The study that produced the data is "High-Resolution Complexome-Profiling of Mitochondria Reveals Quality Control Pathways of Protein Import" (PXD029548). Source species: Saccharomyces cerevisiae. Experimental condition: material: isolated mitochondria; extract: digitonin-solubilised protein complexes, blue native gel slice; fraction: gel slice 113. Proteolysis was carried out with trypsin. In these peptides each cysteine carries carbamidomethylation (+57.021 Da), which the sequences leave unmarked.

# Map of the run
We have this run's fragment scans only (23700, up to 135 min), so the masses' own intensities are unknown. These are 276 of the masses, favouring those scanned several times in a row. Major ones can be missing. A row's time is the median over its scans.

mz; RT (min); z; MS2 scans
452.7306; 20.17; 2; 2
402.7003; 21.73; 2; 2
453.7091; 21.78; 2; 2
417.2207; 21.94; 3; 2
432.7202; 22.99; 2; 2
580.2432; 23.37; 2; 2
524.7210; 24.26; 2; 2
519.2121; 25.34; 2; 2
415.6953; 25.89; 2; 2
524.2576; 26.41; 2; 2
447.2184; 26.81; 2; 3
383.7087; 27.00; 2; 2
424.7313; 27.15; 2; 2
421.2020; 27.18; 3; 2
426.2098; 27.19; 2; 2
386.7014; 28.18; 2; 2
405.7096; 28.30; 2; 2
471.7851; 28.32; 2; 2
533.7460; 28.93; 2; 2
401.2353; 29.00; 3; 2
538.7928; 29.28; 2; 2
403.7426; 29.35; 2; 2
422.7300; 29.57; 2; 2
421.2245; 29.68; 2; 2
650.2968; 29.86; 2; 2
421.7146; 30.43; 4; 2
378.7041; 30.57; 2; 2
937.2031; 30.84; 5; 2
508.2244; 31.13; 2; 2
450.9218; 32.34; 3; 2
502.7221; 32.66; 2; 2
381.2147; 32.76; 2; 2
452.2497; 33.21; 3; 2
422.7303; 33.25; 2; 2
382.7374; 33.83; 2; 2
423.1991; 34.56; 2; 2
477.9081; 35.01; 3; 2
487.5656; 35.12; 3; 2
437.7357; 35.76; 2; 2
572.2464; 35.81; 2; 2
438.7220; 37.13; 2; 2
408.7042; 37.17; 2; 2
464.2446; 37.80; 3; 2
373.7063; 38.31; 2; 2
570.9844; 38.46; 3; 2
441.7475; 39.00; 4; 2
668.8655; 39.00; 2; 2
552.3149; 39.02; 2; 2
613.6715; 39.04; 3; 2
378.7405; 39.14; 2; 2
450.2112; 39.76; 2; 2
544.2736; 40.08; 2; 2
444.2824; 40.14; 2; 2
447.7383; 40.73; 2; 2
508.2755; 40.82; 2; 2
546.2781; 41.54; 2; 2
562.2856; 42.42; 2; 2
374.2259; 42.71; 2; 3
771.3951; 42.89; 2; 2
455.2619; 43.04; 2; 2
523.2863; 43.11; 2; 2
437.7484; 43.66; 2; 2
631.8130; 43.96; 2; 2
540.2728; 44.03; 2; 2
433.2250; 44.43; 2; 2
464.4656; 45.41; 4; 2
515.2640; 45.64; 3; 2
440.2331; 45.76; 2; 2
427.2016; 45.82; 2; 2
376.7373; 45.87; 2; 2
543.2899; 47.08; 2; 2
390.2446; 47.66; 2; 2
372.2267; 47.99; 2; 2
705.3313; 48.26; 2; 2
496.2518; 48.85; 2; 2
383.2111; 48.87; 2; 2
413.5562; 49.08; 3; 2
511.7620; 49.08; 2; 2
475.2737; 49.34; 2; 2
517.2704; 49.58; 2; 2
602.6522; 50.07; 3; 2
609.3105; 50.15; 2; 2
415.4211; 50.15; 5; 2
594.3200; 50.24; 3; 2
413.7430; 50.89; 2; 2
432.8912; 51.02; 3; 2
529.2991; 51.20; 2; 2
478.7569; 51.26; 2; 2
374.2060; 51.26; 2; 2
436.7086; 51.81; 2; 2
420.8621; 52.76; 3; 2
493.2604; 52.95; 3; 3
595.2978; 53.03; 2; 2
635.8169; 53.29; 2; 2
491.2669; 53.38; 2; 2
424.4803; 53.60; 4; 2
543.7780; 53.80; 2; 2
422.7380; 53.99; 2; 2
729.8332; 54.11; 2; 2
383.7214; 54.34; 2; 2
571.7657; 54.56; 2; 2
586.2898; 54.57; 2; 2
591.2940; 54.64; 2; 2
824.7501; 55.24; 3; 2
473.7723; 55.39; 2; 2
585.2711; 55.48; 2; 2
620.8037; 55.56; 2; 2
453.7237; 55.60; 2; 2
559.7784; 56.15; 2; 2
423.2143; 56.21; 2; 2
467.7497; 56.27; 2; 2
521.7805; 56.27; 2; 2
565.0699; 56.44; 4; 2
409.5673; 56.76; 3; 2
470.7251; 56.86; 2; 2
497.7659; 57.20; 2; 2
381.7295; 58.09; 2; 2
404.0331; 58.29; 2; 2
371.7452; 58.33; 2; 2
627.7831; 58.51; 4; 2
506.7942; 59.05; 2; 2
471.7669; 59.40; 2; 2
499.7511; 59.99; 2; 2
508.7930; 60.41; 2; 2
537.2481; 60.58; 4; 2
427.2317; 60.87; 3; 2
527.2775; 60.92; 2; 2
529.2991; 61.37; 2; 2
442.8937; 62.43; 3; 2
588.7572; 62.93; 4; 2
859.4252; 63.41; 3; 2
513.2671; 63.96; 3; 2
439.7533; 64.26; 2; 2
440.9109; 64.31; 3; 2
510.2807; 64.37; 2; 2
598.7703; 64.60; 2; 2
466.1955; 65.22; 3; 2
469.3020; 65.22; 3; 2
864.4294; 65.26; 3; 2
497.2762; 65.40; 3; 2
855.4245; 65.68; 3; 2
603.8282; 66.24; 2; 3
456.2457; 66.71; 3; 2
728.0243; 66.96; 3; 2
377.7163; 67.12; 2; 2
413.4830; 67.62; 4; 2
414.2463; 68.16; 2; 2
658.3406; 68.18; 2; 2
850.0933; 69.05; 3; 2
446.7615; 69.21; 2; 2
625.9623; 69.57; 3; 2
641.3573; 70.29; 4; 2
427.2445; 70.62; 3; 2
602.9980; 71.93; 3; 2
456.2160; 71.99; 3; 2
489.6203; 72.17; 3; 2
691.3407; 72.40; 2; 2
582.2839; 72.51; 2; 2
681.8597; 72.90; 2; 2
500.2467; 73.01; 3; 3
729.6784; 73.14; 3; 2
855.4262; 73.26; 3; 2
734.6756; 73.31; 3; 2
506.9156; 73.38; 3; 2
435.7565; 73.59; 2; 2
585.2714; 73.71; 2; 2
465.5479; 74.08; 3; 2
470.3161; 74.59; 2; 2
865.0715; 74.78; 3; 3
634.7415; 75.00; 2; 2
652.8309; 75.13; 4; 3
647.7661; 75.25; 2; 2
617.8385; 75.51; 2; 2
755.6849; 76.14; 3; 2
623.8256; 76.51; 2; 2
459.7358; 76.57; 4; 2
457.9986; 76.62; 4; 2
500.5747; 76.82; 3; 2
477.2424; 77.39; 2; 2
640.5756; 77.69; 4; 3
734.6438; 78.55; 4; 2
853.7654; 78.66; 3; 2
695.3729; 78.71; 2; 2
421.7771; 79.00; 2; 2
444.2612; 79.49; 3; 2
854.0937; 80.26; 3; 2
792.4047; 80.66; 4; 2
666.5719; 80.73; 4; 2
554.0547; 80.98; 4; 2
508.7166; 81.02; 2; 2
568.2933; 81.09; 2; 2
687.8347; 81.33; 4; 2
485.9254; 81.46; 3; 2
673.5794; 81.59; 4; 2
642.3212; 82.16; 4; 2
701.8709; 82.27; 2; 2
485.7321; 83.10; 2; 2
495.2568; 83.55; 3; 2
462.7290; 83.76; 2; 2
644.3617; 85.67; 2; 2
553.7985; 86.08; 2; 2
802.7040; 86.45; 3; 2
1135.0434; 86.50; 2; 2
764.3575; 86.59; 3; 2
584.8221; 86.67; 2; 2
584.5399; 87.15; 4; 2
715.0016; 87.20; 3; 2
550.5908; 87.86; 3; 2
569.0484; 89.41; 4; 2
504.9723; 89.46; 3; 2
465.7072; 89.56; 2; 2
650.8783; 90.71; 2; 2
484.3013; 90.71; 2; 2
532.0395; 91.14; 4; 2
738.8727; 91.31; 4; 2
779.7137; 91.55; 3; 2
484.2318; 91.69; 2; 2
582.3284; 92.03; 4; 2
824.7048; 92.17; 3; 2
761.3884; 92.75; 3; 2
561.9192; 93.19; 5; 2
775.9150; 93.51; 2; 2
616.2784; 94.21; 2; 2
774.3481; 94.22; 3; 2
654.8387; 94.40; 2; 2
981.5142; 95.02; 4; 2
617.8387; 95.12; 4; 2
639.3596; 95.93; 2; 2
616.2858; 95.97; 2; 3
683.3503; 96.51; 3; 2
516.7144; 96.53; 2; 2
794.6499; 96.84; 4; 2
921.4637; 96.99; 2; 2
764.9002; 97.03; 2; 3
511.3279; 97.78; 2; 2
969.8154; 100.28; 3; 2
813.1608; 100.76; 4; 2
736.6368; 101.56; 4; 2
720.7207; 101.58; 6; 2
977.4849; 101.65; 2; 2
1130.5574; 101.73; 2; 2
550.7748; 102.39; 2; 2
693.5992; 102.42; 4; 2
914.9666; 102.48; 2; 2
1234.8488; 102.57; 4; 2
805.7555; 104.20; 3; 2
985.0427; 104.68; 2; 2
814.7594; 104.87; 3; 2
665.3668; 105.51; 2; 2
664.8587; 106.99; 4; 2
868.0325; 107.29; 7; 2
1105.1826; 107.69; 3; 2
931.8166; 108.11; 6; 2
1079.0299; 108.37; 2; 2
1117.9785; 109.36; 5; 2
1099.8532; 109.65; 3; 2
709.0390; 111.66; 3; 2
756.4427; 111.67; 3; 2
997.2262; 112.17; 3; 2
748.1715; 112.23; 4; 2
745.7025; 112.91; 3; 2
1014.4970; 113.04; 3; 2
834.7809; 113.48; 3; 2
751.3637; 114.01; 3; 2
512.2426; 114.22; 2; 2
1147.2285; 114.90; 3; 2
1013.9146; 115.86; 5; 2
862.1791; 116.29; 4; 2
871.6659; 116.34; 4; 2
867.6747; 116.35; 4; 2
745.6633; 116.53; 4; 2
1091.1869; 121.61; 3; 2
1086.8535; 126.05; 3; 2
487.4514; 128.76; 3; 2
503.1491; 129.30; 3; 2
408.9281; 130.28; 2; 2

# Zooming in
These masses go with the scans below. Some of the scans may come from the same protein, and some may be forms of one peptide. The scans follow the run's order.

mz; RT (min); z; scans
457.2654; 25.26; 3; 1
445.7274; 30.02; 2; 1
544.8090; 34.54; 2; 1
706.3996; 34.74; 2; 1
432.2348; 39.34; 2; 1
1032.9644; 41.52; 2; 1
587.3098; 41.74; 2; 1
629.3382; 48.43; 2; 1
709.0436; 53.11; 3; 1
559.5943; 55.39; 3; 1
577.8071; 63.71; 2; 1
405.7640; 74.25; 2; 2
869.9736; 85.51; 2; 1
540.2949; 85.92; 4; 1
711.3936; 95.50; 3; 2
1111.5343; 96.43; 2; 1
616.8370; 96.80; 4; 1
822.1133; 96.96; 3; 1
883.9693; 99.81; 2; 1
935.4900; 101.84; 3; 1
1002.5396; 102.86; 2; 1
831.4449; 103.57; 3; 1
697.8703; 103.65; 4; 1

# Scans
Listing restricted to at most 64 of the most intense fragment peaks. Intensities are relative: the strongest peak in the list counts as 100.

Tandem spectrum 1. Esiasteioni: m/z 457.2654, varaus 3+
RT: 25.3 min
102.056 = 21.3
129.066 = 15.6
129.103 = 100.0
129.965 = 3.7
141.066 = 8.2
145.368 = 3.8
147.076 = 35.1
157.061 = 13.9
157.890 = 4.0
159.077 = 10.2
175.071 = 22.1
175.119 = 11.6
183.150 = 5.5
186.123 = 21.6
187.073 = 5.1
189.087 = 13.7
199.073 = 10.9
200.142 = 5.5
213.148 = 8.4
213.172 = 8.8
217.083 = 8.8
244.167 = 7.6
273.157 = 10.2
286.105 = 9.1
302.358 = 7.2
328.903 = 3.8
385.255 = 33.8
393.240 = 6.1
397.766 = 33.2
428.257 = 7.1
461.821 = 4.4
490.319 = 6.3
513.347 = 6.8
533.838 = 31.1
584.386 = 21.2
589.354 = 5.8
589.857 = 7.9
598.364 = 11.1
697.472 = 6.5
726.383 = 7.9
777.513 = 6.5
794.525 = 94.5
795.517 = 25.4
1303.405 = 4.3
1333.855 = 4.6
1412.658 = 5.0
Assignments:
794.525,y7
147.076,a2
385.255,y3
397.766,y7 2+
533.838,y10 2+
175.071,b2
186.123,int(GK)
102.056,immonium E
584.386,y5
157.061,b2-H2O
189.087,int(SE-CO)
175.119,y1
598.364,y11 2+
199.073,int(SE-H2O)
273.157,int(SGK)
286.105,b3-H2O
217.083,int(SE)
589.857,y11-NH3 2+
428.257,y12 3+
513.347,y4
777.513,y7-NH3
697.472,y6
490.319,y9 2+
589.354,y11-H2O 2+
461.821,y8 2+
Peptide call: SSESGKPIAKPIR
Conf.: 99%
Lower-ranked matches: -
Source protein: Mitochondrial import inner membrane translocase subunit TIM54 (TIM54, P47045)

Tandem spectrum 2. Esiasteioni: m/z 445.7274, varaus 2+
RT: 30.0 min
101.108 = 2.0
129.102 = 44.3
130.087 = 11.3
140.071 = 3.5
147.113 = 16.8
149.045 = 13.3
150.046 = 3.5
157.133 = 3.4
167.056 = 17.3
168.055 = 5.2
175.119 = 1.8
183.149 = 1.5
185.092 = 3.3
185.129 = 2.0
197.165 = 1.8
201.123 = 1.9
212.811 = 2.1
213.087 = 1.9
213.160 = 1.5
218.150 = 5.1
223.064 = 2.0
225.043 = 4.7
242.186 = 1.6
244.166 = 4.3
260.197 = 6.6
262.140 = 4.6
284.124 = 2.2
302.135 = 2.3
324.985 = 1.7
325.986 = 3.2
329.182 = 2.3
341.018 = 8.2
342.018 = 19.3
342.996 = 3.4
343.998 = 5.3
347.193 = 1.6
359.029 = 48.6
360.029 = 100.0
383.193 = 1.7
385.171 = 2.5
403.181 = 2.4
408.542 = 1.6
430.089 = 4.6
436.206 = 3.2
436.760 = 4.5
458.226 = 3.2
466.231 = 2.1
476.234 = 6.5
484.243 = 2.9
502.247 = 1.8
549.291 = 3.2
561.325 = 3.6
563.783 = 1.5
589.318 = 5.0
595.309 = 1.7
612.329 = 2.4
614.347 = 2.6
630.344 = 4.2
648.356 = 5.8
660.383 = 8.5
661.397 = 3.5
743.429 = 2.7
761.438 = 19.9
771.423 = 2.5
Assignments:
129.102,y1-H2O
147.113,y1
130.087,y1-NH3
476.234,y4
218.150,y2
589.318,y5
458.226,y4-H2O
302.135,b3
329.182,y3-H2O
284.124,b3-H2O
101.108,immonium K
201.123,y2-NH3
213.087,b2-H2O
347.193,y3
Peptide call: ETALEEAK
Conf.: 90%
Lower-ranked matches: -
Source protein: Mitochondrial import inner membrane translocase subunit TIM54 (TIM54, P47045)

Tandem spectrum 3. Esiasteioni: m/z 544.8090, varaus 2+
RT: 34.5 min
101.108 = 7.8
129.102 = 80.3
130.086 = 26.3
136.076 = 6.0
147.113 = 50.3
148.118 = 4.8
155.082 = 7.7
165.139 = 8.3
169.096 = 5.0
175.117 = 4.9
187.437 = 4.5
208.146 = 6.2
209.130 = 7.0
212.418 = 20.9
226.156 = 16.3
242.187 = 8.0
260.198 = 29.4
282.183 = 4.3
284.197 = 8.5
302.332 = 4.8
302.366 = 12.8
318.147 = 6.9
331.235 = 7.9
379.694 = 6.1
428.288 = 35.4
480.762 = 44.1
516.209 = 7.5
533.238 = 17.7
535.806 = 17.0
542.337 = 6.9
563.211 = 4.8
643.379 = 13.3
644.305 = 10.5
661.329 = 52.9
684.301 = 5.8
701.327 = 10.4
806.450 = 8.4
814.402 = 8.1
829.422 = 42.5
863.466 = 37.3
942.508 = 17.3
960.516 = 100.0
Assignments:
960.516,y9
129.102,y1-H2O
661.329,b6
147.113,y1
480.762,y9 2+
829.422,b8
863.466,y8
428.288,y4
260.198,y2
130.086,y1-NH3
533.238,int(PGYTN)
942.508,b9
535.806,p-H2O 2+
226.156,b2
643.379,y6
644.305,b6-NH3
806.450,y7
242.187,y2-H2O
331.235,y3
101.108,a1
155.082,int(PG)
209.130,b2-NH3
318.147,int(PGY)
208.146,b2-H2O
379.694,b7 2+
136.076,immonium Y
169.096,int(PA)
282.183,int(PAL)
Peptide call: KPGYTNPALK
Conf.: 99%
Lower-ranked matches: -
Source protein: Mitochondrial import inner membrane translocase subunit TIM54 (TIM54, P47045)

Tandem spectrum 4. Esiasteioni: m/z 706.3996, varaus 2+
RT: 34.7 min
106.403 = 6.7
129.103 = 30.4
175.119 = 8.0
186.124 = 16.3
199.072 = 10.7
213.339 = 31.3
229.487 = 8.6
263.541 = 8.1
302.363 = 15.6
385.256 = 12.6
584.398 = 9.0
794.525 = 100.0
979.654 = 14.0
Against scan 1, this peptide measures about 42.01 Da heavier. The peaks in common include scan 1's y1, y3 and y7.
Assignments:
794.525,y7
186.124,int(GK)
979.654,y9
385.256,y3
199.072,b2-H2O
175.119,y1
Peptide call: (ac)-SSESGKPIAKPIR
Conf.: 90%
Lower-ranked matches: -
Source protein: Mitochondrial import inner membrane translocase subunit TIM54 (TIM54, P47045)

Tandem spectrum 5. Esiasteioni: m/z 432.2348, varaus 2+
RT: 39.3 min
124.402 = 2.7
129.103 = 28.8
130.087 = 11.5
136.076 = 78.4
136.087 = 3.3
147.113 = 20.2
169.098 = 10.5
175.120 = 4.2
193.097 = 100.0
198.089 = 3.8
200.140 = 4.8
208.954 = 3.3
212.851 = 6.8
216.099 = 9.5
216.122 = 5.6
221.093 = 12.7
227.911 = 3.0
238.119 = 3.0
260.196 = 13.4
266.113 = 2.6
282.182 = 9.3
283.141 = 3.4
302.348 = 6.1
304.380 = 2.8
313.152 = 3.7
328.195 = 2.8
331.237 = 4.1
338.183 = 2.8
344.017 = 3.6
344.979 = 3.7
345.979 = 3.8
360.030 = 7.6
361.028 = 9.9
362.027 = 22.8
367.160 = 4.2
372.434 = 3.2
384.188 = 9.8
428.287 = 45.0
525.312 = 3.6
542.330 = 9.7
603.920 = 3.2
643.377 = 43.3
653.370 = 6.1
Relative to scan 3, the neutral mass is about 225.15 Da lighter. Shared peaks include that scan's y1, y2, y3, y4 and y6.
Assignments:
193.097,a2
136.076,immonium Y
428.287,y4
643.377,y6
129.103,y1-H2O
147.113,y1
260.196,y2
221.093,b2
130.087,y1-NH3
169.098,int(PA)
384.188,int(TNPA)
542.330,y5
216.099,int(TN)
282.182,int(PAL)
331.237,y3
198.089,int(TN-H2O)
313.152,int(TNP)
283.141,int(NPA)
Peptide call: GYTNPALK
Conf.: 99%
Lower-ranked matches: -
Source protein: Mitochondrial import inner membrane translocase subunit TIM54 (TIM54, P47045)

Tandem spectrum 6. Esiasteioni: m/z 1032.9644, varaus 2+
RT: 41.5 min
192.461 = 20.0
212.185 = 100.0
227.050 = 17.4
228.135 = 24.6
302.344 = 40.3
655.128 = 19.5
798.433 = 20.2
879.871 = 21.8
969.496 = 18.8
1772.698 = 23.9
Assignments:
228.135,b2
798.433,b7
Peptide call: VQDDLKVDEENSSEDSQK
Conf.: 60%
Lower-ranked matches: something else, probability 40%
Source protein: Mitochondrial import inner membrane translocase subunit TIM54 (TIM54, P47045), if the peptide is right

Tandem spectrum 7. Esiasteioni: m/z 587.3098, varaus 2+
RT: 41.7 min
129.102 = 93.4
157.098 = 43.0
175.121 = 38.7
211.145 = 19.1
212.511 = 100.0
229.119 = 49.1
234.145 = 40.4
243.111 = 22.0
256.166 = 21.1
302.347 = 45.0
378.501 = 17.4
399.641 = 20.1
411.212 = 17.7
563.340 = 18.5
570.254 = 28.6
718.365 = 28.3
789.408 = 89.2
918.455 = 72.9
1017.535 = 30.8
Assignments:
129.102,a2
789.408,y7
918.455,y8
229.119,int(VE)
157.098,b2
234.145,y2
243.111,int(NQ)
256.166,b3
Peptide call: GVVEANQIESK
Conf.: 99%
Lower-ranked matches: -
Source protein: Mitochondrial import inner membrane translocase subunit TIM54 (TIM54, P47045)

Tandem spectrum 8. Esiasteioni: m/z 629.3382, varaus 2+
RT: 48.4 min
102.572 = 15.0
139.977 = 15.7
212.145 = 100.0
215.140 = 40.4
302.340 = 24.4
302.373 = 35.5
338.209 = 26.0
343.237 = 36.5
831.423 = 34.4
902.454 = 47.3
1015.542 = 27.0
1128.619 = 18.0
Assignments:
902.454,y9
215.140,a2
343.237,y3
831.423,y8
1015.542,y10
338.209,b3-H2O
1128.619,y11
Peptide call: EILASTDGQPVK
Conf.: 90%
Lower-ranked matches: -
Source protein: Mitochondrial import inner membrane translocase subunit TIM54 (TIM54, P47045)

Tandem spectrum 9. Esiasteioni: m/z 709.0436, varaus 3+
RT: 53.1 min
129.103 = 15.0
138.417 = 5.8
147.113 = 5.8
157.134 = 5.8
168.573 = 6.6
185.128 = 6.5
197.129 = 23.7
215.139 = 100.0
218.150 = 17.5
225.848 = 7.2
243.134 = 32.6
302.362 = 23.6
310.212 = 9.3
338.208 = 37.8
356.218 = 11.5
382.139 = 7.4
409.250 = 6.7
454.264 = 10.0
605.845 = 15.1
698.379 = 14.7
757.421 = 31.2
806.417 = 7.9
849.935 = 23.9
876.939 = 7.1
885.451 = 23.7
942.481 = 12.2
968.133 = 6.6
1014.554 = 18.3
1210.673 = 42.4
Assignments:
215.139,a2
1210.673,y11
338.208,b3-H2O
243.134,b2
757.421,y7
849.935,y16 2+
885.451,y17 2+
197.129,int(PV)
1014.554,y9
218.150,y2
605.845,y11 2+
129.103,y1-H2O
698.379,y13 2+
356.218,b3
454.264,int(PVKE)
806.417,y15 2+
876.939,y17-NH3 2+
409.250,b4-H2O
185.128,int(LA)
147.113,y1
157.134,int(LA-CO)
Peptide call: EILASTDGQPVKEPNQTVAK
Conf.: 99%
Lower-ranked matches: -
Source protein: Mitochondrial import inner membrane translocase subunit TIM54 (TIM54, P47045)

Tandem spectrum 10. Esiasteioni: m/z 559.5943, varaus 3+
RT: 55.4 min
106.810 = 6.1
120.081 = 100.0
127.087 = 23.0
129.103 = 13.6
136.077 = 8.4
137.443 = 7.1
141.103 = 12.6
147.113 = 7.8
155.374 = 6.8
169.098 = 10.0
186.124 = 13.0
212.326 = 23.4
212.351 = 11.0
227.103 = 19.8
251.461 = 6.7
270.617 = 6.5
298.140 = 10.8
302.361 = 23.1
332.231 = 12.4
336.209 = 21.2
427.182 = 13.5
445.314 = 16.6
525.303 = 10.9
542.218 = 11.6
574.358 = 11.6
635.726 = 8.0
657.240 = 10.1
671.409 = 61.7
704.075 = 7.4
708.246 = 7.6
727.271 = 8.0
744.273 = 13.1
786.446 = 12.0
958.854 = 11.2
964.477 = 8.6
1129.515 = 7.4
Assignments:
120.081,immonium F
671.409,y6
336.209,y6 2+
227.103,int(PE)
445.314,y4
129.103,y1-H2O
427.182,b4
744.273,b7
186.124,int(GK)
141.103,a2
332.231,y3
786.446,y7
542.218,b5
574.358,y5
525.303,int(PEIGK)
298.140,b3
657.240,b6
169.098,b2
147.113,y1
Peptide call: PAEEDDSFDPEIGKK
Conf.: 99%
Lower-ranked matches: -
Source protein: Mitochondrial import inner membrane translocase subunit TIM54 (TIM54, P47045)

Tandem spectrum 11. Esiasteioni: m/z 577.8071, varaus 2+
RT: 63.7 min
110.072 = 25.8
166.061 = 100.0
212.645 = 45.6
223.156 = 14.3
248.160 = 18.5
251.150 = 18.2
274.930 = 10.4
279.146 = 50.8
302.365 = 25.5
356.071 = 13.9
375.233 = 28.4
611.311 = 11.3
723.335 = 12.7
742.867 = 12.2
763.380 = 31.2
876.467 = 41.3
Assignments:
166.061,b1
279.146,b2
876.467,y8
763.380,y7
110.072,immonium H
248.160,y2
251.150,a2
723.335,b6
Peptide call: (fo)-HIISEDALTK
Conf.: 85%
Lower-ranked matches: something else, probability 15%
Source protein: Mitochondrial import inner membrane translocase subunit TIM54 (TIM54, P47045)

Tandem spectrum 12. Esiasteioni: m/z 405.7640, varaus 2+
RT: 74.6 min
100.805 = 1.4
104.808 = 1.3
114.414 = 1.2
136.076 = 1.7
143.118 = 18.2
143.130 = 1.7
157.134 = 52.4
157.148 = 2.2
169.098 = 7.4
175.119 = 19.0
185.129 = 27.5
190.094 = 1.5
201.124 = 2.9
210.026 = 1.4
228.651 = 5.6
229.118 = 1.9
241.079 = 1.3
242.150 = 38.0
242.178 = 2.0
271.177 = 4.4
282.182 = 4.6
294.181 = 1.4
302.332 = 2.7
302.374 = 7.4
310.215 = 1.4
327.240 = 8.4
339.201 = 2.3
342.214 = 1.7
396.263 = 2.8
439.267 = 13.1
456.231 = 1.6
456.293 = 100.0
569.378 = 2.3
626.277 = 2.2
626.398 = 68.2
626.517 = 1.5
Assignments:
456.293,y4
626.398,y6
157.134,a2
242.150,b3
185.129,b2
175.119,y1
439.267,y4-NH3
169.098,int(PA)
228.651,y4 2+
282.182,int(IPA)
271.177,y2-NH3
339.201,int(GIPA)
569.378,y5
342.214,y3-NH3
Peptide call: ALGIPALR
Conf.: 98%
Lower-ranked matches: -
Source protein: Mitochondrial import inner membrane translocase subunit TIM54 (TIM54, P47045)

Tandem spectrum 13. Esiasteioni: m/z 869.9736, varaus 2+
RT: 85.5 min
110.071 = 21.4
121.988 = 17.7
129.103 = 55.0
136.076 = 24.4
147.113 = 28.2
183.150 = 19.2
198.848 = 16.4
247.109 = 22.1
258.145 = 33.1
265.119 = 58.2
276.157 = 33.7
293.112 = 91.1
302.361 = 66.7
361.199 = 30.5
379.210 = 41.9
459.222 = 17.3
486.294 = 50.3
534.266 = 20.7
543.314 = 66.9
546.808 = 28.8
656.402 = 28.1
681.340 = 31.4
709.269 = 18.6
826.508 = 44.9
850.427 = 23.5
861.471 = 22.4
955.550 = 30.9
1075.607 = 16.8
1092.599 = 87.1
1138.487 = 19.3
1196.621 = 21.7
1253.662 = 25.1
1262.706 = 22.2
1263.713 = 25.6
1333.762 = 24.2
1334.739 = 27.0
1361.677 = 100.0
Assignments:
293.112,b2
1092.599,y10
543.314,y5
265.119,a2
129.103,y1-H2O
486.294,y4
826.508,y8
379.210,int(AGIH)
276.157,y2
258.145,y2-H2O
955.550,y9
546.808,y10 2+
147.113,y1
656.402,y6
1263.713,y12 iso1
1253.662,b12
136.076,immonium Y
1333.762,y13
861.471,p-NH3 2+
1262.706,y12
1196.621,b11
110.071,immonium H
534.266,b5
459.222,b4-H2O
Peptide call: EYIAGIHEGLLGPIEK
Conf.: 99%
Lower-ranked matches: -
Source protein: Mitochondrial import inner membrane translocase subunit TIM54 (TIM54, P47045)

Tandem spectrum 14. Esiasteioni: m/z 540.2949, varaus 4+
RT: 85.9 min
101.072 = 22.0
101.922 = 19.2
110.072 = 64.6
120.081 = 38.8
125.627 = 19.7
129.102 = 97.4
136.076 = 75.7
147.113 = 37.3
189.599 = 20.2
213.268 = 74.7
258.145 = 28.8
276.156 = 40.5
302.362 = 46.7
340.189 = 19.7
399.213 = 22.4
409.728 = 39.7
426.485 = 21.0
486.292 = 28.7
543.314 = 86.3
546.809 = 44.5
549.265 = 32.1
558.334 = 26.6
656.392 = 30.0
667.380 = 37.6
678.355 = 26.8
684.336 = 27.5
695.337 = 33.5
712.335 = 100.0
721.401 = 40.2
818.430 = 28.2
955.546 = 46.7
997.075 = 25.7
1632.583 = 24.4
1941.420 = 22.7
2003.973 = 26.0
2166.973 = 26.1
Relative to scan 13, this peptide measures about 419.22 Da heavier. The peaks in common include that scan's y1, y2, y4, y5, y6, y9 and y10 2+. Moved by the same mass: scan 13's b2 to 712.335 (b6 here).
Assignments:
712.335,b6
129.102,y1-H2O
543.314,y5
136.076,immonium Y
110.072,immonium H
955.546,y9
546.809,y10 2+
276.156,y2
667.380,y13 2+
147.113,y1
695.337,b13 2+
549.265,b5
656.392,y6
258.145,y2-H2O
486.292,y4
684.336,a6
101.072,a2
340.189,int(PIE)
Peptide call: GAYKEYIAGIHEGLLGPIEK
Conf.: 99%
Lower-ranked matches: -
Source protein: Mitochondrial import inner membrane translocase subunit TIM54 (TIM54, P47045)

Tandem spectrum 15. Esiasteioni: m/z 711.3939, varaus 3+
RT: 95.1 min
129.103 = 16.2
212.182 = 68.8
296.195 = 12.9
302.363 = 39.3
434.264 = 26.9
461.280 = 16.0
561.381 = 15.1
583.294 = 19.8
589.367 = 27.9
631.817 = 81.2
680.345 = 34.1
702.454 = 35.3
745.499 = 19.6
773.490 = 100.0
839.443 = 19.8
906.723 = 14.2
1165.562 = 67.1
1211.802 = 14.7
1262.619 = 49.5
Assignments:
773.490,b7
631.817,y11 2+
1165.562,y10
1262.619,y11
702.454,b6
680.345,y12 2+
589.367,b5
434.264,y4
583.294,y10 2+
839.443,y7
745.499,a7
129.103,y1-H2O
Peptide call: KITVFIAPPPNDYLESSLK
Conf.: 90%
Lower-ranked matches: -
Source protein: Mitochondrial import inner membrane translocase subunit TIM54 (TIM54, P47045)

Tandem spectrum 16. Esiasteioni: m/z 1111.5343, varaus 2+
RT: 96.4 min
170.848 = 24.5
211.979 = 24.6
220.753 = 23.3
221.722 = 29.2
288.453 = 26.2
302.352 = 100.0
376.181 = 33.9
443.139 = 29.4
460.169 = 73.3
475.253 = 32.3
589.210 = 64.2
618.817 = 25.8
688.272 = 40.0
Assignments:
460.169,b4
589.210,b5
688.272,b6
376.181,y3
475.253,y4
443.139,b4-NH3
Peptide call: (ac)-SSNEEVFTQINATANVVDNK
Conf.: 90%
Lower-ranked matches: -
Source protein: ER membrane protein complex subunit 6 (EMC6, Q12431)

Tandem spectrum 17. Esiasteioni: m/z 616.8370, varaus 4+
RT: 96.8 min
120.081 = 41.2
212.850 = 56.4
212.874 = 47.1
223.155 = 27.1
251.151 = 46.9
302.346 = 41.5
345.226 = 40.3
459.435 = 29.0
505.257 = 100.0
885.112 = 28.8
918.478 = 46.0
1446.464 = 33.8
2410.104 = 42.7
Assignments:
505.257,y4
251.151,b2
918.478,y9
345.226,y3
223.155,a2
Peptide call: HIISEDALTKDPILSGGVICLGR
Conf.: 60%
Lower-ranked matches: something else, probability 40%
Source protein: Mitochondrial import inner membrane translocase subunit TIM54 (TIM54, P47045), if the peptide is right

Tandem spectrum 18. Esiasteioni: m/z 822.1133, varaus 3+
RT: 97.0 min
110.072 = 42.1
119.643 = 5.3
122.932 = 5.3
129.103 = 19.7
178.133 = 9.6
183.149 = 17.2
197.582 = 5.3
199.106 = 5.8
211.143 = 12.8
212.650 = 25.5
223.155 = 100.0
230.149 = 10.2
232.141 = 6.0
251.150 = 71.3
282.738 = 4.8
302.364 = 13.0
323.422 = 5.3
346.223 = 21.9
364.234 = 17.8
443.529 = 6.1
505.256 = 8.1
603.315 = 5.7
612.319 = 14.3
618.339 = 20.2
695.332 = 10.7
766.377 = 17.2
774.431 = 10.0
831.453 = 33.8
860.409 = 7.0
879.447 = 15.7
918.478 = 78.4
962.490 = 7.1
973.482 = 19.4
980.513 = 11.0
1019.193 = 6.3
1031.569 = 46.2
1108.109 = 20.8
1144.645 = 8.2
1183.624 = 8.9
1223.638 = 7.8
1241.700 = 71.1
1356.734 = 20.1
Assignments:
223.155,a2
918.478,y9
251.150,b2
1241.700,y12
1031.569,y10
110.072,immonium H
831.453,y8
346.223,b3-H2O
1108.109,b21-H2O 2+
618.339,y5
1356.734,y13
364.234,b3
183.149,int(PI-CO)
766.377,b7
879.447,b8
612.319,b11 2+
211.143,int(PI)
980.513,b9
695.332,b6
230.149,int(TK)
774.431,y7
1144.645,y11
505.256,y4
1223.638,b11
962.490,b9-H2O
232.141,y2
603.315,b11-H2O 2+
Peptide call: HIISEDALTKDPILSGGVICLGR
Conf.: 99%
Lower-ranked matches: -
Source protein: Mitochondrial import inner membrane translocase subunit TIM54 (TIM54, P47045)

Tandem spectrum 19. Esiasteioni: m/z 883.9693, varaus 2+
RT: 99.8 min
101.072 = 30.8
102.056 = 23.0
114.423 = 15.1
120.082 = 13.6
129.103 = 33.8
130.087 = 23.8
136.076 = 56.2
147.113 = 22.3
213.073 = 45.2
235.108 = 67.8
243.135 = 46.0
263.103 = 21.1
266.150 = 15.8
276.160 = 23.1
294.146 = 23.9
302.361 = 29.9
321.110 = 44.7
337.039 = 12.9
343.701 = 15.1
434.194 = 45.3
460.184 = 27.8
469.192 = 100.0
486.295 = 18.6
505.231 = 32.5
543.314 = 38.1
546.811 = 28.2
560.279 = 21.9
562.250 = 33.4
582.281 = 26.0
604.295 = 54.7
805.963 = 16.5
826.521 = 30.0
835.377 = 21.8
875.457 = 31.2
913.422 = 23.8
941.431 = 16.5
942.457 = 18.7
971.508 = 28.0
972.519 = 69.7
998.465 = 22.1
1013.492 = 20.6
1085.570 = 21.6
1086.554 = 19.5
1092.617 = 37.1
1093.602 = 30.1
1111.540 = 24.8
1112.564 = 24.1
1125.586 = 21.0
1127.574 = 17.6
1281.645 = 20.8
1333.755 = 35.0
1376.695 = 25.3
Relative to scan 13, the neutral mass is about 27.99 Da heavier. Recurring here: scan 13's y1, y2, y4, y5, y10, y10 2+ and y13. Shifted by that mass: scan 13's b2 to 321.110, b5 to 562.250, b12 to 1281.645.
Assignments:
136.076,immonium Y
434.194,b3
321.110,b2
543.314,y5
1092.617,y10
1333.755,y13
129.103,y1-H2O
562.250,b5
505.231,b4
875.457,p-NH3 2+
546.811,y10 2+
1111.540,b10
130.087,y1-NH3
276.160,y2
102.056,immonium E
147.113,y1
998.465,b9
1281.645,b12
486.295,y4
941.431,b8
Peptide call: (fo)-EYIAGIHEGLLGPIEK
Conf.: 90%
Lower-ranked matches: -
Source protein: Mitochondrial import inner membrane translocase subunit TIM54 (TIM54, P47045)

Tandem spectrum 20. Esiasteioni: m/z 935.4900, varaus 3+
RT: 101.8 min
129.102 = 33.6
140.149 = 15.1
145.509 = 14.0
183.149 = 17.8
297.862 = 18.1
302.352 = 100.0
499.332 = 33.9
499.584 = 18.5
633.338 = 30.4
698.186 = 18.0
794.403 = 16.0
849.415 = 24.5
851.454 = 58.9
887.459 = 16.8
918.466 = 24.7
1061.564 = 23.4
Assignments:
499.332,y4
633.338,b6
849.415,b8
1061.564,b10
Peptide call: (pyro)-QILSHATDLVKPLAEESM(ox)EVDKVPR
Conf.: 60%
Lower-ranked matches: something else, probability 40%
Source protein: Mitochondrial import inner membrane translocase subunit TIM54 (TIM54, P47045), if the peptide is right

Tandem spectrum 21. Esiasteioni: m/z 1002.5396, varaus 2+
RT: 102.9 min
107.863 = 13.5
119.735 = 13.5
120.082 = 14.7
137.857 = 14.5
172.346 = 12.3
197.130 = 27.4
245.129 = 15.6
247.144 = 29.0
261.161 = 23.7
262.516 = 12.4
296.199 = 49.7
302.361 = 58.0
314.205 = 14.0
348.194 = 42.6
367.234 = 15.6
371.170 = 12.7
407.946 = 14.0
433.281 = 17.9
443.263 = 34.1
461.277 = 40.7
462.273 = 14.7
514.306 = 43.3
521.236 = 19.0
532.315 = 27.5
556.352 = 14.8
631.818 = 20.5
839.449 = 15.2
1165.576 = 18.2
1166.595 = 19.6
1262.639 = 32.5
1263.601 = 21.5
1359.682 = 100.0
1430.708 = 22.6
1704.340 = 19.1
Compared with scan 15, the neutral mass is about 128.10 Da lighter. Recurring here: scan 15's y7, y10, y11 and y11 2+. Shifted by that mass: that scan's b5 to 461.277 (b4 here).
Assignments:
1359.682,y12
296.199,b3-H2O
348.194,int(TVF)
461.277,b4
443.263,b4-H2O
1262.639,y11
247.144,int(VF)
197.130,b2-H2O
261.161,int(FI)
1430.708,y13
631.818,y11 2+
521.236,int(PPPND)
1165.576,y10
433.281,a4
839.449,y7
556.352,b5-H2O
120.082,immonium F
314.205,b3
Peptide call: ITVFIAPPPNDYLESSLK
Conf.: 90%
Lower-ranked matches: -
Source protein: Mitochondrial import inner membrane translocase subunit TIM54 (TIM54, P47045)

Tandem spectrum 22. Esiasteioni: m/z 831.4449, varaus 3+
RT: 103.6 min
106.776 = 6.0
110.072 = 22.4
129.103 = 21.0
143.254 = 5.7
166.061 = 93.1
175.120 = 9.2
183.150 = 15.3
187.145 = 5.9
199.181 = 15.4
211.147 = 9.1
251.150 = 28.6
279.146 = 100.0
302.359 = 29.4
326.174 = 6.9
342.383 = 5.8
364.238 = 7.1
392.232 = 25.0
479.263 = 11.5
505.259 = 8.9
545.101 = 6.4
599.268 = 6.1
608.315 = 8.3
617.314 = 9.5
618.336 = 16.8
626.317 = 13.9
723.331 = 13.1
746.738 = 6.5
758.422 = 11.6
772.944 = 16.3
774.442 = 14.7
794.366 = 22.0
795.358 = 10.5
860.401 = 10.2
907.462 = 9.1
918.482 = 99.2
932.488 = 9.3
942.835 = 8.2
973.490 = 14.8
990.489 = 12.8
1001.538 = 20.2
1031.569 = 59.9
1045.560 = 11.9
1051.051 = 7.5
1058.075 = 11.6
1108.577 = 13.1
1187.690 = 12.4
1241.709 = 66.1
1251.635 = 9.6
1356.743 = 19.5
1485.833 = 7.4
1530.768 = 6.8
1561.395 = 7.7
Against scan 18, the neutral mass is about 27.99 Da heavier. The peaks in common include scan 18's y4, y5, y7, y9, y10, y12 and y13. Shifted by that mass: that scan's b2 to 279.146, b3 to 392.232, b6 to 723.331, b7 to 794.366, b8 to 907.462.
Assignments:
279.146,b2
918.482,y9
166.061,b1
1241.709,y12
1031.569,y10
251.150,a2
392.232,b3
110.072,immonium H
794.366,b7
1356.743,y13
618.336,y5
183.150,int(PI-CO)
774.442,y7
626.317,b11 2+
723.331,b6
990.489,b9-H2O
479.263,b4
1251.635,b11
617.314,b11-H2O 2+
175.120,y1
211.147,int(PI)
907.462,b8
505.259,y4
608.315,b5
1051.051,y20 2+
364.238,a3
326.174,int(DPI)
Peptide call: (fo)-HIISEDALTKDPILSGGVICLGR
Conf.: 85%
Lower-ranked matches: something else, probability 15%
Source protein: Mitochondrial import inner membrane translocase subunit TIM54 (TIM54, P47045)

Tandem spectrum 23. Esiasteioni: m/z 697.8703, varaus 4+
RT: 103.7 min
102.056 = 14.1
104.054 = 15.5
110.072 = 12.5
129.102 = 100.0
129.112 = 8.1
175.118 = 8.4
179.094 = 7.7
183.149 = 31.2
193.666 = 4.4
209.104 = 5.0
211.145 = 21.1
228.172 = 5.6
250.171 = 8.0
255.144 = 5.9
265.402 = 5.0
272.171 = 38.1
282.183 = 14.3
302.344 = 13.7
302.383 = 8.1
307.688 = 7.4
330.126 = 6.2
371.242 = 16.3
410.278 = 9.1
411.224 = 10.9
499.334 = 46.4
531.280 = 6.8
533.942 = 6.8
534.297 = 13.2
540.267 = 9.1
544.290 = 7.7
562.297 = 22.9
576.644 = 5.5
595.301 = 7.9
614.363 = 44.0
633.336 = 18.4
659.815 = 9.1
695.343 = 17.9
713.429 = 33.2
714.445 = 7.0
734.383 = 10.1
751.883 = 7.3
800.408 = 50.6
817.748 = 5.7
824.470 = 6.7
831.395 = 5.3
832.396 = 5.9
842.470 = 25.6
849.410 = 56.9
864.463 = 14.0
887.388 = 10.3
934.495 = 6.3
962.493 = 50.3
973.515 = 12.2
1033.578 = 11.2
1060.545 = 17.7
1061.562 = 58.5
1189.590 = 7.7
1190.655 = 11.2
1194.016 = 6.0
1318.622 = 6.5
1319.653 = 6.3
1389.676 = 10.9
Assignments:
1061.562,b10
849.410,b8
800.408,y14 2+
962.493,b9
499.334,y4
614.363,y5
272.171,y2
713.429,y6
183.149,int(PL-CO)
842.470,y7
562.297,b5
211.145,int(PL)
633.336,b6
695.343,y12 2+
1060.545,y9
371.242,y3
104.054,immonium M
282.183,int(PLA)
102.056,immonium E
864.463,y15 2+
110.072,immonium H
973.515,y8
1389.676,y12
411.224,int(PLAE)
734.383,b7
410.278,int(KPLA)
540.267,int(PLAEE)
659.815,y11 2+
175.118,y1
129.112,immonium R
250.171,y4 2+
595.301,y10 2+
1189.590,y10
544.290,b5-H2O
307.688,y5 2+
751.883,y13 2+
531.280,b10 2+
533.942,y14 3+
824.470,y7-H2O
1318.622,y11
934.495,a9
832.396,b8-NH3
255.144,y2-NH3
817.748,y22 3+
228.172,int(VK)
576.644,y15 3+
831.395,b8-H2O
209.104,int(HA)
Peptide call: (pyro)-QILSHATDLVKPLAEESMEVDKVPR
Conf.: 99%
Lower-ranked matches: -
Source protein: Mitochondrial import inner membrane translocase subunit TIM54 (TIM54, P47045)

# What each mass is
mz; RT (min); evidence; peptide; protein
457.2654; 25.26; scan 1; SSESGKPIAKPIR; TIM54
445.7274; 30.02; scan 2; ETALEEAK; TIM54
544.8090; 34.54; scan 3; KPGYTNPALK; TIM54
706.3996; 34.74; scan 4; (ac)-SSESGKPIAKPIR; TIM54
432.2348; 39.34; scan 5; GYTNPALK; TIM54
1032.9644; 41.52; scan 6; VQDDLKVDEENSSEDSQK (uncertain); TIM54, if the peptide is right
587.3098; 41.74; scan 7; GVVEANQIESK; TIM54
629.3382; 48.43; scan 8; EILASTDGQPVK; TIM54
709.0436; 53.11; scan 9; EILASTDGQPVKEPNQTVAK; TIM54
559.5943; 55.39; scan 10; PAEEDDSFDPEIGKK; TIM54
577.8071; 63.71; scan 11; (fo)-HIISEDALTK; TIM54
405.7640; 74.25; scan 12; ALGIPALR; TIM54
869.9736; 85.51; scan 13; EYIAGIHEGLLGPIEK; TIM54
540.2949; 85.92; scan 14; GAYKEYIAGIHEGLLGPIEK; TIM54
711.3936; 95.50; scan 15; KITVFIAPPPNDYLESSLK; TIM54
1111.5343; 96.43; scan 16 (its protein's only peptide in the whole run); (ac)-SSNEEVFTQINATANVVDNK; EMC6 (rests on one peptide)
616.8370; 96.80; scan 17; HIISEDALTKDPILSGGVICLGR (uncertain); TIM54, if the peptide is right
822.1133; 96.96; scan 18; HIISEDALTKDPILSGGVICLGR; TIM54
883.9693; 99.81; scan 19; (fo)-EYIAGIHEGLLGPIEK; TIM54
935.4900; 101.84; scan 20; (pyro)-QILSHATDLVKPLAEESM(ox)EVDKVPR (uncertain); TIM54, if the peptide is right
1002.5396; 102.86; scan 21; ITVFIAPPPNDYLESSLK; TIM54
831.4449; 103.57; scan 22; (fo)-HIISEDALTKDPILSGGVICLGR; TIM54
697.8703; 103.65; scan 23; (pyro)-QILSHATDLVKPLAEESMEVDKVPR; TIM54

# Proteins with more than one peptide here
- Scans 1, 2, 3, 4, 5, 7, 8, 9, 10, 11, 12, 13, 14, 15, 18, 19, 21, 22 and 23: 16 peptides of Mitochondrial import inner membrane translocase subunit TIM54 (TIM54, P47045). These scans cover residues 2-32, 61-104, 146-165, 187-201, 223-265, 278-288 and 303-310 of its 478 residues. Scans 6, 17 and 20 may belong here too.